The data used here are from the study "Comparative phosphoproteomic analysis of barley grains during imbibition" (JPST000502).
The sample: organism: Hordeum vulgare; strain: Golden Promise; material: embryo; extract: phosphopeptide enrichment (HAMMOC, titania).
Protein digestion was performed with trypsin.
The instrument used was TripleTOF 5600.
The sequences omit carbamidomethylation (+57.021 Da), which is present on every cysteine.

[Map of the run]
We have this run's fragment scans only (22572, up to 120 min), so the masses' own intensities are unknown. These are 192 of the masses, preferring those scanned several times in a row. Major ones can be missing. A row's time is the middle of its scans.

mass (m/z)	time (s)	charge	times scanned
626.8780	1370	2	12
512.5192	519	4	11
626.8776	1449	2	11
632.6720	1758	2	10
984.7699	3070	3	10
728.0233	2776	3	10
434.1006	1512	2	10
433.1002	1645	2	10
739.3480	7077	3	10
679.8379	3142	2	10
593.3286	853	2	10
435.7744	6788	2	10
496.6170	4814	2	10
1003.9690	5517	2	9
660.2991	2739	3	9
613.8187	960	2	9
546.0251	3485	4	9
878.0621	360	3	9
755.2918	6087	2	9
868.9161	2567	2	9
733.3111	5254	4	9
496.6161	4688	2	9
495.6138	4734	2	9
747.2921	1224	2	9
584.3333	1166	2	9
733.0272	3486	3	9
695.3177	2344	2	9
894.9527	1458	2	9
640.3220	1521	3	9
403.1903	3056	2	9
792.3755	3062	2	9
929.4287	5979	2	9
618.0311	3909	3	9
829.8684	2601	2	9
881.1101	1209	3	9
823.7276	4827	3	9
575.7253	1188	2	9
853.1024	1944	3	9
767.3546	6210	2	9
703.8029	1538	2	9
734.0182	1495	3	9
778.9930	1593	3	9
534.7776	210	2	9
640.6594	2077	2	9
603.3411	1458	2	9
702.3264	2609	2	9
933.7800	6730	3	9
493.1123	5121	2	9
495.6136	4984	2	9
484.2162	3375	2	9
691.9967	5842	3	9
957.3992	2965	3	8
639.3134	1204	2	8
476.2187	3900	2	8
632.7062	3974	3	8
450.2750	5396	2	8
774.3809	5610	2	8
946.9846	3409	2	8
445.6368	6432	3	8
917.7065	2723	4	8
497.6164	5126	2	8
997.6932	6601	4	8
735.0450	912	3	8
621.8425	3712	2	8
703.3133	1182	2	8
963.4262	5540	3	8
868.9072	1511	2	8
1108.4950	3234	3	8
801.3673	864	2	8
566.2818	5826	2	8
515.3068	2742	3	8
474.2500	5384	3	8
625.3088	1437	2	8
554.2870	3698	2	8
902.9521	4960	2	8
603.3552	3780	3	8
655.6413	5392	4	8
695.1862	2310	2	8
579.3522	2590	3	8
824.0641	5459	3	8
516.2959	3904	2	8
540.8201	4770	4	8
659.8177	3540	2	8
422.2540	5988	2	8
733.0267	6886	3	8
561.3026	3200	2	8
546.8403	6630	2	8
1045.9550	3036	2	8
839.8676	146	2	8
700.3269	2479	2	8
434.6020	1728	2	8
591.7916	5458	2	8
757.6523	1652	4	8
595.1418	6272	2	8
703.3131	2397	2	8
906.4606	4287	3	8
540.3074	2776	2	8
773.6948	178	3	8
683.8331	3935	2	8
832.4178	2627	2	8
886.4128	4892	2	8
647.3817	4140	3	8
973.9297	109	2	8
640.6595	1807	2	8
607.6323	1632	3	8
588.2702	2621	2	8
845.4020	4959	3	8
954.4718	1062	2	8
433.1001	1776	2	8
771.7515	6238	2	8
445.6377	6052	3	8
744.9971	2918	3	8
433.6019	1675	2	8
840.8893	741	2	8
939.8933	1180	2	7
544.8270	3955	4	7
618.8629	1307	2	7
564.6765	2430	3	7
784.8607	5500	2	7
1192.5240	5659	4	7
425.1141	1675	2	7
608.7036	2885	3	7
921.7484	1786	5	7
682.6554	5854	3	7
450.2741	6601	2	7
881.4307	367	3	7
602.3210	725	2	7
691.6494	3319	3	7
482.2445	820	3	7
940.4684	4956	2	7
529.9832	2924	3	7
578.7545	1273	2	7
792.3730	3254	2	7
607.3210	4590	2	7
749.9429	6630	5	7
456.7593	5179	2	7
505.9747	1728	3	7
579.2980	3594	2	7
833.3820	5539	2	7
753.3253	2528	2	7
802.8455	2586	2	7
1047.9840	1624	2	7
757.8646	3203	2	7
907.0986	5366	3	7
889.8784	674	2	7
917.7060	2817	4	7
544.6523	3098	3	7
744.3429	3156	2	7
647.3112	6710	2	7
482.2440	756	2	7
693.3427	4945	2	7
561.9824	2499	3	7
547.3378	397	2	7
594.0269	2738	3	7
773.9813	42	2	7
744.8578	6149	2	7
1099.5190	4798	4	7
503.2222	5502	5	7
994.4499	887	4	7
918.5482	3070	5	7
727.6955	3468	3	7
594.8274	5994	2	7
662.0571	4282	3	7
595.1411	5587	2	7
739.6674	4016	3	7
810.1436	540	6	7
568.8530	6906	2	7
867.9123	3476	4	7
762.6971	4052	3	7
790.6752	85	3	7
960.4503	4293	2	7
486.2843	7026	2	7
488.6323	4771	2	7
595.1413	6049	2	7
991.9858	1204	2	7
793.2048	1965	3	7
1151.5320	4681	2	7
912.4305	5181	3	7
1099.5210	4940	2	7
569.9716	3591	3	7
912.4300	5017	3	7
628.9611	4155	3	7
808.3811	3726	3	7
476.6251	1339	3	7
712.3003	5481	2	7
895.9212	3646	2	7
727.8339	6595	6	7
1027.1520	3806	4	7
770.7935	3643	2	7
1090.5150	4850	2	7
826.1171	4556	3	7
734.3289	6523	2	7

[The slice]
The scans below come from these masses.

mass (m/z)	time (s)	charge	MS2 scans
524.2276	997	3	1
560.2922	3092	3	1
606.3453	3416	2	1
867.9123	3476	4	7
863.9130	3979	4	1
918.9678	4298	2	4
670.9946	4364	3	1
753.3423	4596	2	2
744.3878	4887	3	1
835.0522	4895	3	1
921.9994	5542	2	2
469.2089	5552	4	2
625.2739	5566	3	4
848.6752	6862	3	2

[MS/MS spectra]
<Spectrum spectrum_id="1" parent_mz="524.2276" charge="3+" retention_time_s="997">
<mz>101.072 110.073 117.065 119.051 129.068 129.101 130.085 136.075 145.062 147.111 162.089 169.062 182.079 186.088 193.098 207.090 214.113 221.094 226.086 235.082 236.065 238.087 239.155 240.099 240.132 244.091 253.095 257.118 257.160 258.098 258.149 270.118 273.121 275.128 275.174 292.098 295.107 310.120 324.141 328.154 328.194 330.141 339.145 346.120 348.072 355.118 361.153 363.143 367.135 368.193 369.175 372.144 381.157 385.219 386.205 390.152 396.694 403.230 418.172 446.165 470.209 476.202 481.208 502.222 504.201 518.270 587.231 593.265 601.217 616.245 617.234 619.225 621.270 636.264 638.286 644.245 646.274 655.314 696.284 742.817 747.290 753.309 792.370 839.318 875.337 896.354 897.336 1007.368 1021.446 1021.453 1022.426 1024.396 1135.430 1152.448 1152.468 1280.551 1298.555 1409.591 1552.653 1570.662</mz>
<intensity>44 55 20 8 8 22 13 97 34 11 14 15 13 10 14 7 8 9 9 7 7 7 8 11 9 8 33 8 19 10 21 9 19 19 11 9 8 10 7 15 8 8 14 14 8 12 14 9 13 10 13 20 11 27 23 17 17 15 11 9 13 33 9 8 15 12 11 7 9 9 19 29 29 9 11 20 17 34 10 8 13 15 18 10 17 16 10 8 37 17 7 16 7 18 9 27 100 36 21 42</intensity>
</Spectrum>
Hits:
1. SGQGGYGGDHHDQQK, 0.99
Explained peaks: 147.11 is y1; 275.17 is y2; 403.23 is y3; 655.31 is y5; 792.37 is y6; 396.69 is y6 2+; 1021.45 is y9; 621.27 is y11 2+; 1298.56 is y12; 145.06 is b2; 273.12 is b3; 330.14 is b4; 129.10 is y1-H2O; 130.09 is y1-NH3; 257.16 is y2-H2O; 258.15 is y2-NH3; 385.22 is y3-H2O; 386.21 is y3-NH3; 638.29 is y5-NH3; 502.22 is y9-H2O 2+; 1280.55 is y12-H2O; 1409.59 is y13-NH3; 117.07 is a2; 1570.66 is precursor; 367.14 is int. GGDH; 390.15 is int. DHH; 101.07 is imm Q; 110.07 is imm H; 136.08 is imm Y

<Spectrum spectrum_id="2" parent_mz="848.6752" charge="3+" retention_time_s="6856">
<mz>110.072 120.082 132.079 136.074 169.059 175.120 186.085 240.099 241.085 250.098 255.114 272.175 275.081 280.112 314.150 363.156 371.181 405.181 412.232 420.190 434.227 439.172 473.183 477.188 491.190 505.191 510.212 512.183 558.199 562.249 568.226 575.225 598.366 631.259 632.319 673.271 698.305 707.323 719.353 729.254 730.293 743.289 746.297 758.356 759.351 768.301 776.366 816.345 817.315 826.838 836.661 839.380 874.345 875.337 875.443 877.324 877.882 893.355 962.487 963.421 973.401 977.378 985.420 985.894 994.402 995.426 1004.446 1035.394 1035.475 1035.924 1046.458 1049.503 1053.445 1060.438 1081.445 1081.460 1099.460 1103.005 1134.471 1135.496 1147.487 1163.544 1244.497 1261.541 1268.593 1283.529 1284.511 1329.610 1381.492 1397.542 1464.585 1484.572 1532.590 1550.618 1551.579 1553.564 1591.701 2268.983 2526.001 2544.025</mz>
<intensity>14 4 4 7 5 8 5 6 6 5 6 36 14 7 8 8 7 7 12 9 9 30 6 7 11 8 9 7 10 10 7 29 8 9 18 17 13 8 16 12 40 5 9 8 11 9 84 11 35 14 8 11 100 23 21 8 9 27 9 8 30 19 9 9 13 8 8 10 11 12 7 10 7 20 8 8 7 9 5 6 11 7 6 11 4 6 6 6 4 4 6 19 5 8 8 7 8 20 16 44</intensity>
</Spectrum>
Hits:
1. NQM[+15.9949]NAGNFTSSDNSSVGSGYAS[+79.9663]PR, 0.99
Explained peaks: 175.12 is y1; 272.18 is y2; 439.17 is y3; 510.21 is y4; 673.27 is y5; 730.29 is y6; 817.32 is y7; 874.35 is y8; 973.40 is y9; 1060.44 is y10; 1147.49 is y11; 1261.54 is y12; 631.26 is y12 2+; 1550.62 is y15; 575.23 is b5; 746.30 is b7; 893.36 is b8; 994.40 is b9; 1081.45 is b10; 1397.54 is b13; 1484.57 is b14; 412.23 is y4-H3PO4; 632.32 is y6-H3PO4; 719.35 is y7-H3PO4; 776.37 is y8-H3PO4; 875.44 is y9-H3PO4; 962.49 is y10-H3PO4; 1049.50 is y11-H3PO4; 1163.54 is y12-H3PO4; 1244.50 is y12-NH3; 1532.59 is y15-H2O; 558.20 is b5-NH3; 729.25 is b7-NH3; 875.34 is b8-H2O; 977.38 is b9-NH3; 1553.56 is b15-H2O; 1053.45 is a10; 2544.03 is precursor; 186.09 is int. NA; 420.19 is int. GNFT; 120.08 is imm F; 136.07 is imm Y

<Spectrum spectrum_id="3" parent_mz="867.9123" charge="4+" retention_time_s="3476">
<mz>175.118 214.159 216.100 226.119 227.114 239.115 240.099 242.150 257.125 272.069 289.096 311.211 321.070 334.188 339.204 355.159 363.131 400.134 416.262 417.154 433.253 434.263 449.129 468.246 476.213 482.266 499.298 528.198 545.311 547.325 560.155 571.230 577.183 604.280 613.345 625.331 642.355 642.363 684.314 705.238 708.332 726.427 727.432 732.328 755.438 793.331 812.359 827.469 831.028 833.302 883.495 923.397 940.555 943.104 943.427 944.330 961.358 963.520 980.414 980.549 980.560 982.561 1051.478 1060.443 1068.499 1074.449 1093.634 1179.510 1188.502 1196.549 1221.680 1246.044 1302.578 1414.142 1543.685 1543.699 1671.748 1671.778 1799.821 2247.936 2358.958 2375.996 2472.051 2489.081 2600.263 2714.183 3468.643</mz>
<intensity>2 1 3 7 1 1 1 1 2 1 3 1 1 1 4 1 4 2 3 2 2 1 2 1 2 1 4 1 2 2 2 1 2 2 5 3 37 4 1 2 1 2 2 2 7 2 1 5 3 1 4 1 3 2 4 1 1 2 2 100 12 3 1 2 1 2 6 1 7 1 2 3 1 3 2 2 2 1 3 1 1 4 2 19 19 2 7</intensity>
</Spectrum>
Hits:
1. SQM[+15.9949]LQQSSCHVLQQQCCQQLPQIPEQIR, 0.50
2. SQM[+15.9949]LQQSSCHVLQQQCCQQLPQIPEQLR, 0.50
Mass alone cannot separate the I and L versions.
Explained peaks (first sequence): 175.12 is y1; 416.26 is y3; 545.31 is y4; 642.36 is y5; 755.44 is y6; 883.50 is y7; 980.55 is y8; 1093.63 is y9; 547.33 is y9 2+; 1221.68 is y10; 216.10 is b2; 363.13 is b3; 476.21 is b4; 604.28 is b5; 732.33 is b6; 1302.58 is b11; 708.33 is b12 2+; 1543.70 is b13; 1671.75 is b14; 1799.82 is b15; 980.41 is b16 2+; 1060.44 is b17 2+; 2247.94 is b18; 2376.00 is b19; 1188.50 is b19 2+; 2489.08 is b20; 2714.18 is b22; 1414.14 is b23 2+; 625.33 is y5-NH3; 433.25 is y7-H2O 2+; 963.52 is y8-NH3; 482.27 is y8-NH3 2+; 2358.96 is b19-NH3; 1179.51 is b19-H2O 2+; 2472.05 is b20-NH3; 3468.64 is precursor; 226.12 is int. PQ; 242.15 is int. LQ; 257.13 is int. QQ; 289.10 is int. QC; 321.07 is int. CC; 339.20 is int. QLP; 355.16 is int. PEQ; 417.15 is int. QQC; 449.13 is int. QCC; 468.25 is int. QIPE; 577.18 is int. QQCC

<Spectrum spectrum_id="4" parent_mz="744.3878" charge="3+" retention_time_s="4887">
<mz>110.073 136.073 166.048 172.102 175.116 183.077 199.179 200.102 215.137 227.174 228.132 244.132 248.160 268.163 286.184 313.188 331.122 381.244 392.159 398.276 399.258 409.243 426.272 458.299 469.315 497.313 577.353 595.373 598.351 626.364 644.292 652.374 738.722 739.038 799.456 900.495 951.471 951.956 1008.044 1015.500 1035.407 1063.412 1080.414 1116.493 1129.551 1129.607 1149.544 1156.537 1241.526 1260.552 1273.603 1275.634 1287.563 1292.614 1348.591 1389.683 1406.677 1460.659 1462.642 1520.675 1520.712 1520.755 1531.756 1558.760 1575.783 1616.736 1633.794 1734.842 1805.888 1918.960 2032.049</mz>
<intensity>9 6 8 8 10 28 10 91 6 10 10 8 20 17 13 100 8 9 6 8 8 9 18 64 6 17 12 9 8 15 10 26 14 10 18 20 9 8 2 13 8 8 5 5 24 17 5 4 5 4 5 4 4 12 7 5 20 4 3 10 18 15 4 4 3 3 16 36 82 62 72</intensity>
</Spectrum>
Hits:
1. AQLLATLNNYNDTFGHPITK, 0.99
Explained peaks: 248.16 is y2; 458.30 is y4; 652.37 is y6; 799.46 is y7; 900.50 is y8; 1129.55 is y10; 1292.61 is y11; 1406.68 is y12; 1520.71 is y13; 1633.79 is y14; 1734.84 is y15; 1805.89 is y16; 1918.96 is y17; 2032.05 is y18; 200.10 is b2; 313.19 is b3; 426.27 is b4; 497.31 is b5; 598.35 is b6; 577.35 is y5-H2O; 951.47 is y17-NH3 2+; 183.08 is b2-NH3; 409.24 is b4-NH3; 398.28 is a4; 469.32 is a5; 738.72 is precursor-NH3 3+; 199.18 is int. LL-CO; 215.14 is int. TL; 227.17 is int. LL; 228.13 is int. LN; 331.12 is int. NDT; 392.16 is int. NNY; 399.26 is int. LLAT; 110.07 is imm H; 136.07 is imm Y

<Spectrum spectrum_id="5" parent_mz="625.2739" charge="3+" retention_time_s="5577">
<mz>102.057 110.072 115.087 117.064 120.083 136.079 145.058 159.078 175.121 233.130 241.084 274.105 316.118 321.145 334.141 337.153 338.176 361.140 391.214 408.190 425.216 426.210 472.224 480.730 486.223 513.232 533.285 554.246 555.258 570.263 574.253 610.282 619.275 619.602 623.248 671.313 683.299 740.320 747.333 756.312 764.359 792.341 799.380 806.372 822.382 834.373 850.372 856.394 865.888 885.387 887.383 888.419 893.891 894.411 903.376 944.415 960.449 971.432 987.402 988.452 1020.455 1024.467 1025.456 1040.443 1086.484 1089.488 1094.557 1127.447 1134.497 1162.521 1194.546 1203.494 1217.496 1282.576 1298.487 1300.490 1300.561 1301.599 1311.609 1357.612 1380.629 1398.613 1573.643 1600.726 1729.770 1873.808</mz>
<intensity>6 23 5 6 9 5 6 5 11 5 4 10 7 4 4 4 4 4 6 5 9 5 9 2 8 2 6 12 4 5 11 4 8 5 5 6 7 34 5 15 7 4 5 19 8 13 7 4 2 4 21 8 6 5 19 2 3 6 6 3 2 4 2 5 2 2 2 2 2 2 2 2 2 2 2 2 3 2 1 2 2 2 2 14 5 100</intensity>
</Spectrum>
Hits: no peptide assigned

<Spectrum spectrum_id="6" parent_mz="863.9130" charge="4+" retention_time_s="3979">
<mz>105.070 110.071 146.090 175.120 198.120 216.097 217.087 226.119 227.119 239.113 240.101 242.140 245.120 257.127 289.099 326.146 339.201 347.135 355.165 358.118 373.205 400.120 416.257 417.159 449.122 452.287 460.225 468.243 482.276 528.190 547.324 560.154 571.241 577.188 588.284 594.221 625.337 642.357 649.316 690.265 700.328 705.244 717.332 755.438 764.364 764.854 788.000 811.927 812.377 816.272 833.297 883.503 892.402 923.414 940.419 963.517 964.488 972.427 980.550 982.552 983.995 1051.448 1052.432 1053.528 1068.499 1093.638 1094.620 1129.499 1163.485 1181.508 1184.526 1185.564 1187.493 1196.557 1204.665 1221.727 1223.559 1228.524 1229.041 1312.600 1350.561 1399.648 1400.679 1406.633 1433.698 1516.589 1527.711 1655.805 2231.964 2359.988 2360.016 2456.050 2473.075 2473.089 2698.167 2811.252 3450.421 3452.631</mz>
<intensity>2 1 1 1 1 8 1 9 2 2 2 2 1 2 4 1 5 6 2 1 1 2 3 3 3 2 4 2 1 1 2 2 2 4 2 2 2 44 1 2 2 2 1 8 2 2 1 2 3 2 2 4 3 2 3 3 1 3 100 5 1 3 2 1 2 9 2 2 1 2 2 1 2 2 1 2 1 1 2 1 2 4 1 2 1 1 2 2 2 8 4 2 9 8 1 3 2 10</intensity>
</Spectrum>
Hits:
1. SQMLQQSSCHVLQQQCCQQLPQIPEQIR, 0.50
2. SQMLQQSSCHVLQQQCCQQLPQIPEQLR, 0.50
Mass alone cannot separate the I and L versions.
Explained peaks (first sequence): 175.12 is y1; 416.26 is y3; 642.36 is y5; 755.44 is y6; 883.50 is y7; 980.55 is y8; 1093.64 is y9; 547.32 is y9 2+; 216.10 is b2; 347.14 is b3; 460.23 is b4; 588.28 is b5; 1187.49 is b10; 1399.65 is b12; 700.33 is b12 2+; 1527.71 is b13; 764.36 is b13 2+; 892.40 is b15 2+; 972.43 is b16 2+; 1052.43 is b17 2+; 2231.96 is b18; 2359.99 is b19; 2473.09 is b20; 2698.17 is b22; 2811.25 is b23; 625.34 is y5-NH3; 963.52 is y8-NH3; 482.28 is y8-NH3 2+; 1204.67 is y10-NH3; 2456.05 is b20-NH3; 1228.52 is b20-NH3 2+; 3452.63 is precursor; 226.12 is int. PQ; 257.13 is int. QQ; 289.10 is int. QC; 339.20 is int. QLP; 452.29 is int. LPQI; 468.24 is int. QIPE; 577.19 is int. QQCC; 110.07 is imm H

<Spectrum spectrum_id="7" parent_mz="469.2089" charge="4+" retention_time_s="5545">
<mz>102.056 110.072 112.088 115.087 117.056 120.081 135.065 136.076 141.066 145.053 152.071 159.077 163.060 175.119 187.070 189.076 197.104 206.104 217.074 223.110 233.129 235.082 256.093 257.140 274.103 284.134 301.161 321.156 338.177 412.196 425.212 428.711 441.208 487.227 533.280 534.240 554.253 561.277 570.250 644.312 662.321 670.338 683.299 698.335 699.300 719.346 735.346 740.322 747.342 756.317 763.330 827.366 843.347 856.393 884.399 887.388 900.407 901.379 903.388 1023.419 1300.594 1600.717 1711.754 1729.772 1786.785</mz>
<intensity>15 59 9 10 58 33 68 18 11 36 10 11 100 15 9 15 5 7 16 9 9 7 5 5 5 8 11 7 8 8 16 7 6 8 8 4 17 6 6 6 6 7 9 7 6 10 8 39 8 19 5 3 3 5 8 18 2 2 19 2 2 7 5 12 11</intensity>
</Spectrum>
Hits:
1. SGESGRPYH[+15.9949]FGEESYR, 0.55
2. SGESGRP[+15.9949]YHFGEESYR, 0.15
The site of the modification is ambiguous.
Explained peaks (first sequence): 175.12 is y1; 338.18 is y2; 425.21 is y3; 554.25 is y4; 683.30 is y5; 740.32 is y6; 887.39 is y7; 1600.72 is y13; 534.24 is y13 3+; 1729.77 is y14; 1786.79 is y15; 274.10 is b3; 321.16 is y2-NH3; 1023.42 is y8-NH3; 1711.75 is y14-H2O; 856.39 is y14-H2O 2+; 256.09 is b3-H2O; 301.16 is int. SGR; 102.06 is imm E; 110.07 is imm H; 112.09 is imm R-NH3; 120.08 is imm F; 136.08 is imm Y

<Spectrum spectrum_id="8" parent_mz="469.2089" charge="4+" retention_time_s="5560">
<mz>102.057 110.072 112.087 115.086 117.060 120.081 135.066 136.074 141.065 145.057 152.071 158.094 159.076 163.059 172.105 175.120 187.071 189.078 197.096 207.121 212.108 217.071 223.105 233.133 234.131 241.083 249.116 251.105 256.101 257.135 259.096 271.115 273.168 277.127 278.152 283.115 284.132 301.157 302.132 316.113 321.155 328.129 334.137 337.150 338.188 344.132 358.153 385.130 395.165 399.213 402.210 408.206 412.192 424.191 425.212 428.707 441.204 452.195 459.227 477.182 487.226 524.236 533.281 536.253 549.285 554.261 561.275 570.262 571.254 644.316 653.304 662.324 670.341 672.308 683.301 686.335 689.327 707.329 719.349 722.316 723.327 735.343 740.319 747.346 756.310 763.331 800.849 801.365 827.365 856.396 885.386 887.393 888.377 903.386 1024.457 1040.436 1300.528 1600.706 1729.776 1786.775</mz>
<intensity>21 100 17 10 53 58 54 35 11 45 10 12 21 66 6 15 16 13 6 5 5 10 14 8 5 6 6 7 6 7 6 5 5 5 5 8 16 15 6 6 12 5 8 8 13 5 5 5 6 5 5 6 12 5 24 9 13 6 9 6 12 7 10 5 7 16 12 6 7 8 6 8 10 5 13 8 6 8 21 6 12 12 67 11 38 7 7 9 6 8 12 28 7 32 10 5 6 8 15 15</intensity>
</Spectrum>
Hits:
1. SGESGRPYH[+15.9949]FGEESYR, 0.40
2. SGESGRP[+15.9949]YHFGEESYR, 0.20
The site of the modification is ambiguous.
Explained peaks (first sequence): 175.12 is y1; 338.19 is y2; 425.21 is y3; 554.26 is y4; 683.30 is y5; 740.32 is y6; 887.39 is y7; 1040.44 is y8; 1600.71 is y13; 800.85 is y13 2+; 1729.78 is y14; 1786.78 is y15; 158.09 is y1-NH3; 321.16 is y2-NH3; 536.25 is y4-H2O; 722.32 is y6-H2O; 885.39 is y15-NH3 2+; 653.30 is b7-H2O; 316.11 is int. GEE; 334.14 is int. FGE; 358.15 is int. H[+15.9949]FG; 102.06 is imm E; 110.07 is imm H; 112.09 is imm R-NH3; 120.08 is imm F; 136.07 is imm Y

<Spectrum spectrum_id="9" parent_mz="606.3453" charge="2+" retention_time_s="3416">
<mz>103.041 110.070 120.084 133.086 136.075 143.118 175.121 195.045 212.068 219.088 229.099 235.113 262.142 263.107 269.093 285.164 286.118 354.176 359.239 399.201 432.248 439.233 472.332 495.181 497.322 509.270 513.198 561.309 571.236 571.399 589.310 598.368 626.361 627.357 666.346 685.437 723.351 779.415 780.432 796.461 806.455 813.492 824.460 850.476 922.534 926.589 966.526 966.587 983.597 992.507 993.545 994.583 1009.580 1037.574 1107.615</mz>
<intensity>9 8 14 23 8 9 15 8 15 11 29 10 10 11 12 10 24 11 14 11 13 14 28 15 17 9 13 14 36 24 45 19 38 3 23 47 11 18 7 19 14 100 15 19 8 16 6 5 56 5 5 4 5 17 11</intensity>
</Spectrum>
Hits:
1. NNGIQNVLALR, 0.99
Explained peaks: 175.12 is y1; 359.24 is y3; 472.33 is y4; 571.40 is y5; 685.44 is y6; 813.49 is y7; 926.59 is y8; 983.60 is y9; 229.10 is b2; 286.12 is b3; 399.20 is b4; 1037.57 is b10; 796.46 is y7-NH3; 966.59 is y9-NH3; 212.07 is b2-NH3; 269.09 is b3-NH3; 723.35 is b7-NH3; 1009.58 is a10

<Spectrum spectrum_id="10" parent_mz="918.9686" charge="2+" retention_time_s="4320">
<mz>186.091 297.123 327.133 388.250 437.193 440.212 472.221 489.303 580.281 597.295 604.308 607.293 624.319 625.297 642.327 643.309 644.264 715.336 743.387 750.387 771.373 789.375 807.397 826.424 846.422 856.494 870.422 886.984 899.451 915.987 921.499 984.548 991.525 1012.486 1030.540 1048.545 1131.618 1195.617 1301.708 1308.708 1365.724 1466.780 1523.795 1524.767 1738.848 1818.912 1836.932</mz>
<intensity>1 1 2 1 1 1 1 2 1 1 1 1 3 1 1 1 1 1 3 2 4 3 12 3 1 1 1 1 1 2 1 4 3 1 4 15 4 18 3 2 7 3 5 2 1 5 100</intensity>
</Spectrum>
Hits:
1. GQQGTGLFGALGNM[+15.9949]TGAIK, 0.99
Explained peaks: 388.25 is y4; 489.30 is y5; 750.39 is y7; 807.40 is y8; 991.53 is y10; 1048.55 is y11; 1195.62 is y12; 1308.71 is y13; 1365.72 is y14; 1466.78 is y15; 1523.80 is y16; 826.42 is y17 2+; 186.09 is b2; 472.22 is b5; 642.33 is b7; 789.38 is b8; 846.42 is b9; 1030.54 is b11; 856.49 is y9-CH4SO; 984.55 is y11-CH4SO; 1131.62 is y12-CH4SO; 297.12 is b3-NH3; 624.32 is b7-H2O; 625.30 is b7-NH3; 771.37 is b8-H2O; 899.45 is b10-H2O; 1836.93 is precursor

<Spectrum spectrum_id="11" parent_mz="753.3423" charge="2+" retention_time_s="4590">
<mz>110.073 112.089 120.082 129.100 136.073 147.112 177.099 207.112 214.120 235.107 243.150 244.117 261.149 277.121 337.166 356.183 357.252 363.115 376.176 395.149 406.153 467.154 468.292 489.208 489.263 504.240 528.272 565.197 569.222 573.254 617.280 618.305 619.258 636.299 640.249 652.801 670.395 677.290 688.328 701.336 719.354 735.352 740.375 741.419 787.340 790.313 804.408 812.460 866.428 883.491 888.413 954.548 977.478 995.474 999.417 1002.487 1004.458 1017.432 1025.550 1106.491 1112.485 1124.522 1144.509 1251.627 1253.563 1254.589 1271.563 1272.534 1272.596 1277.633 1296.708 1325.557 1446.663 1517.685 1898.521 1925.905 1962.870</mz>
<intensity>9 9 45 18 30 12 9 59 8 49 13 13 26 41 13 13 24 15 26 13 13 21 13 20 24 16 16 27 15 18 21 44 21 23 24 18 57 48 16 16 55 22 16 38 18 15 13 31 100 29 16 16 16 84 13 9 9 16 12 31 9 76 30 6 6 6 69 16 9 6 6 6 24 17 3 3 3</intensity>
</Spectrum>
Hits:
1. AYFEEFTELDNK, 0.99
Explained peaks: 147.11 is y1; 376.18 is y3; 489.26 is y4; 618.31 is y5; 719.35 is y6; 866.43 is y7; 995.47 is y8; 1124.52 is y9; 1271.56 is y10; 636.30 is y10 2+; 235.11 is b2; 640.25 is b5; 787.34 is b6; 1017.43 is b8; 701.34 is y6-H2O; 1106.49 is y9-H2O; 1253.56 is y10-H2O; 999.42 is b8-H2O; 1112.49 is b9-H2O; 207.11 is a2; 569.22 is int. YFEE; 120.08 is imm F; 136.07 is imm Y

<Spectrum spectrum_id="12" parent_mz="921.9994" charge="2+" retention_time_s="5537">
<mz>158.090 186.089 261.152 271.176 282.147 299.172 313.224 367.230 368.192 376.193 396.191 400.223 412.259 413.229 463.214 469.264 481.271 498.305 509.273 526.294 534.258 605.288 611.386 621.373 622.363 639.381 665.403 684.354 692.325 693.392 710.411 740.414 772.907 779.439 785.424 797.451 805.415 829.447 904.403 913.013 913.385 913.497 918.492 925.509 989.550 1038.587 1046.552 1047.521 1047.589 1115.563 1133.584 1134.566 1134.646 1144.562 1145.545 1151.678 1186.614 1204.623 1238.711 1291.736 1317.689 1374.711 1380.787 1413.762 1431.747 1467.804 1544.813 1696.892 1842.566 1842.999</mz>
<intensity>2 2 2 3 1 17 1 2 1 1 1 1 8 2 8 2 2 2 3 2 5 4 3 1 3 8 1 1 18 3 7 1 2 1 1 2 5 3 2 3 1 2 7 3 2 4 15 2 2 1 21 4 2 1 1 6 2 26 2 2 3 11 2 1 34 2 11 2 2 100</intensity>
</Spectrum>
Hits:
1. NALIGGIASGALISAASDNK, 0.99
Explained peaks: 261.15 is y2; 463.21 is y4; 534.26 is y5; 605.29 is y6; 692.33 is y7; 805.42 is y8; 918.49 is y9; 1046.55 is y11; 1133.58 is y12; 1204.62 is y13; 1317.69 is y14; 1374.71 is y15; 1431.75 is y16; 1544.81 is y17; 772.91 is y17 2+; 829.45 is y18 2+; 186.09 is b2; 299.17 is b3; 412.26 is b4; 526.29 is b6; 639.38 is b7; 710.41 is b8; 797.45 is b9; 925.51 is b11; 1038.59 is b12; 1151.68 is b13; 1238.71 is b14; 1380.79 is b16; 1467.80 is b17; 1696.89 is b19; 1115.56 is y12-H2O; 1186.61 is y13-H2O; 282.15 is b3-NH3; 509.27 is b6-NH3; 621.37 is b7-H2O; 622.36 is b7-NH3; 693.39 is b8-NH3; 779.44 is b9-H2O; 1134.65 is b13-NH3; 1291.74 is b15-H2O; 158.09 is a2; 271.18 is a3; 498.31 is a6; 611.39 is a7; 913.50 is precursor-NH3 2+; 1843.00 is precursor

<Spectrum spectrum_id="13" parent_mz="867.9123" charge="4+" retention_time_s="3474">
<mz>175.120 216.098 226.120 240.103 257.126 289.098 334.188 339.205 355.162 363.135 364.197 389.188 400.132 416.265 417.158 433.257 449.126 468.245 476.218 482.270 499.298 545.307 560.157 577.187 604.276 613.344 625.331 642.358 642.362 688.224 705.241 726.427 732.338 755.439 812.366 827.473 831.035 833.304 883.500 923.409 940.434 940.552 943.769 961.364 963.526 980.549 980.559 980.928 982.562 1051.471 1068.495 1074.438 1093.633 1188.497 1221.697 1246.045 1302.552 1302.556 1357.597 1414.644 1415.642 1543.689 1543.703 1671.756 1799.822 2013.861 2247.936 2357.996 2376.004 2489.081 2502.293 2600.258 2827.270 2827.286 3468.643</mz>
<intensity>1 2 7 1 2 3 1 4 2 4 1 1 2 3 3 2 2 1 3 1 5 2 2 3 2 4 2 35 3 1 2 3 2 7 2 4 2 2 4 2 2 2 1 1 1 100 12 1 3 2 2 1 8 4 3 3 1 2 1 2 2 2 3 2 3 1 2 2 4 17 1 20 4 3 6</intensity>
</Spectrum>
Hits:
1. SQM[+15.9949]LQQSSCHVLQQQCCQQLPQIPEQIR, 0.50
2. SQM[+15.9949]LQQSSCHVLQQQCCQQLPQIPEQLR, 0.50
Mass alone cannot separate the I and L versions.
Explained peaks (first sequence): 175.12 is y1; 416.27 is y3; 545.31 is y4; 642.36 is y5; 755.44 is y6; 883.50 is y7; 980.55 is y8; 1093.63 is y9; 1221.70 is y10; 216.10 is b2; 363.14 is b3; 476.22 is b4; 604.28 is b5; 732.34 is b6; 1302.56 is b11; 1415.64 is b12; 1543.70 is b13; 1671.76 is b14; 1799.82 is b15; 2247.94 is b18; 2376.00 is b19; 1188.50 is b19 2+; 2489.08 is b20; 1357.60 is b22 2+; 2827.27 is b23; 625.33 is y5-NH3; 963.53 is y8-NH3; 482.27 is y8-NH3 2+; 2358.00 is b19-H2O; 3468.64 is precursor; 226.12 is int. PQ; 257.13 is int. QQ; 289.10 is int. QC; 339.21 is int. QLP; 355.16 is int. PEQ; 389.19 is int. QM[+15.9949]L; 417.16 is int. QQC; 449.13 is int. QCC; 468.25 is int. QIPE; 577.19 is int. QQCC

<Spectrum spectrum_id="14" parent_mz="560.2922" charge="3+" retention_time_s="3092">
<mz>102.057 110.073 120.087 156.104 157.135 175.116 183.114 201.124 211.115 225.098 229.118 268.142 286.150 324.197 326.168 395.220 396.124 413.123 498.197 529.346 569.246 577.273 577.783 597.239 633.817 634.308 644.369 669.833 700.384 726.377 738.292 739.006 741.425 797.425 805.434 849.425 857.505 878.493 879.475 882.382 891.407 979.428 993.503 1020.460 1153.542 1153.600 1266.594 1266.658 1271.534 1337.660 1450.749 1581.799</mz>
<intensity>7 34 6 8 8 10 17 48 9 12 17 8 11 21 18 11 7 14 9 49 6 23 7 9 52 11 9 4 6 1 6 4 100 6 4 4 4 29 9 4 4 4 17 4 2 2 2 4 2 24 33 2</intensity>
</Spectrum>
Hits:
1. EVLALCDHPDLLQR, 0.99
Explained peaks: 175.12 is y1; 529.35 is y4; 644.37 is y5; 741.43 is y6; 878.49 is y7; 993.50 is y8; 1153.54 is y9; 577.27 is y9 2+; 633.82 is y10 2+; 1337.66 is y11; 1450.75 is y12; 229.12 is b2; 286.15 is y2-NH3; 102.06 is a1; 201.12 is a2; 326.17 is int. PDL; 413.12 is int. CDH; 110.07 is imm H

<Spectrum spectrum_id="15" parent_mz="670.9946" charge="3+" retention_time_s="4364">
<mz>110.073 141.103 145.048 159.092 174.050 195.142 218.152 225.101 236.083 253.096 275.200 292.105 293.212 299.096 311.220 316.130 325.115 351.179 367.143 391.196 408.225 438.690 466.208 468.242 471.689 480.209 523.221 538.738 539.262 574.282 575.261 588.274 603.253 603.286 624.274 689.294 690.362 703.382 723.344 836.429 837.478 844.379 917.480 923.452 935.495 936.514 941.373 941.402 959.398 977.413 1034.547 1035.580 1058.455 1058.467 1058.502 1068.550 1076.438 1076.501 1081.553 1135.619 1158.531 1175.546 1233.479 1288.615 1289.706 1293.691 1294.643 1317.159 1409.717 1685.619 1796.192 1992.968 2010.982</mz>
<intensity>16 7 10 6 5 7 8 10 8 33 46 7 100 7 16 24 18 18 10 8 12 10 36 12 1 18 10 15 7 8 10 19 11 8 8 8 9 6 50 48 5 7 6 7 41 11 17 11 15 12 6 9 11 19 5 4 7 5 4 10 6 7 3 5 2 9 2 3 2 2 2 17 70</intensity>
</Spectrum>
Hits:
1. DHGGVHDGTTVVLWEW[+3.9949]AK, 0.90
Explained peaks: 218.15 is y2; 408.23 is y3; 723.34 is y5; 836.43 is y6; 935.50 is y7; 1034.55 is y8; 1135.62 is y9; 1293.69 is y11; 253.10 is b2; 367.14 is b4; 466.21 is b5; 603.25 is b6; 438.69 is b9 2+; 977.41 is b10; 538.74 is b11 2+; 1175.55 is b12; 588.27 is b12 2+; 1288.62 is b13; 391.20 is y3-NH3; 917.48 is y7-H2O; 292.11 is b3-H2O; 959.40 is b10-H2O; 480.21 is b10-H2O 2+; 1058.47 is b11-H2O; 225.10 is a2; 2010.98 is precursor; 316.13 is int. WE; 351.18 is int. HGGV; 110.07 is imm H; 159.09 is imm W

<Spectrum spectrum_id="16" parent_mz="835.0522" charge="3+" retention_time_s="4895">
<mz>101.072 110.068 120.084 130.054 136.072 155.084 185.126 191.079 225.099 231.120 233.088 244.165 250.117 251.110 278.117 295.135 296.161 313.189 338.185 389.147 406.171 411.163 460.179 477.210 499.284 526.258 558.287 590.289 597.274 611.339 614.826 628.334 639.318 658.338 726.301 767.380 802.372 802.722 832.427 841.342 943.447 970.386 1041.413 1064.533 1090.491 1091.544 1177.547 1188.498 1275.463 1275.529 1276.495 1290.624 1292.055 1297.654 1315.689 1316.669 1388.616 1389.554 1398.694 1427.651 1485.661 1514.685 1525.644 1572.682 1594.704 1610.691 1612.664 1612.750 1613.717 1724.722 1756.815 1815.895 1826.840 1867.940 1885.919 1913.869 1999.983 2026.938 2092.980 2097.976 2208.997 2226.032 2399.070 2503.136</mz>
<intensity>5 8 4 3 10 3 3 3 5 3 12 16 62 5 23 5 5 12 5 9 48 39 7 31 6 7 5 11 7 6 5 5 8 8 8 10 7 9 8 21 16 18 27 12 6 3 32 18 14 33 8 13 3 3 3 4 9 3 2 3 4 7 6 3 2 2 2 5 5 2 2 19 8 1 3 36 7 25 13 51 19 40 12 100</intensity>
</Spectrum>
Hits:
1. NYQAISTISHISFAEDESVS[+79.9663]PK, 0.99
Explained peaks: 244.17 is y2; 411.16 is y3; 597.27 is y5; 726.30 is y6; 841.34 is y7; 970.39 is y8; 1041.41 is y9; 1188.50 is y10; 1275.53 is y11; 1388.62 is y12; 1525.64 is y13; 1612.66 is y14; 1826.84 is y16; 1913.87 is y17; 2026.94 is y18; 2097.98 is y19; 2226.03 is y20; 278.12 is b2; 406.17 is b3; 477.21 is b4; 590.29 is b5; 558.29 is b10 2+; 614.83 is b11 2+; 1315.69 is b12; 658.34 is b12 2+; 767.38 is b14 2+; 2092.98 is b19; 313.19 is y3-H3PO4; 499.28 is y5-H3PO4; 628.33 is y6-H3PO4; 943.45 is y9-H3PO4; 1090.49 is y10-H3PO4; 1177.55 is y11-H3PO4; 1290.62 is y12-H3PO4; 1514.69 is y14-H3PO4; 1594.70 is y14-H2O; 1815.90 is y17-H3PO4; 1999.98 is y19-H3PO4; 2209.00 is y20-NH3; 1064.53 is y20-H3PO4 2+; 389.15 is b3-NH3; 460.18 is b4-NH3; 1297.65 is b12-H2O; 250.12 is a2; 2503.14 is precursor; 225.10 is int. SH; 338.19 is int. ISH; 101.07 is imm Q; 110.07 is imm H; 120.08 is imm F

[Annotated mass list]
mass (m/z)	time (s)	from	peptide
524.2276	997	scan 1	SGQGGYGGDHHDQQK
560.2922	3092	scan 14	EVLALCDHPDLLQR
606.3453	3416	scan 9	NNGIQNVLALR
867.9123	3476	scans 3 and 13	SQM[+15.9949]LQQSSCHVLQQQCCQQLPQIPEQIR (I or L uncertain)
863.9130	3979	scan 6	SQMLQQSSCHVLQQQCCQQLPQIPEQIR (I or L uncertain)
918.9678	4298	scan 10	GQQGTGLFGALGNM[+15.9949]TGAIK
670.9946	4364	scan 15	DHGGVHDGTTVVLWEW[+3.9949]AK
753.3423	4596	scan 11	AYFEEFTELDNK
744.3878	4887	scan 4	AQLLATLNNYNDTFGHPITK
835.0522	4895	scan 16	NYQAISTISHISFAEDESVS[+79.9663]PK
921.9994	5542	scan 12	NALIGGIASGALISAASDNK
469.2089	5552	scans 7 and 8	SGESGRPYH[+15.9949]FGEESYR (uncertain)
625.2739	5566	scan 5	unknown
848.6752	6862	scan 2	NQM[+15.9949]NAGNFTSSDNSSVGSGYAS[+79.9663]PR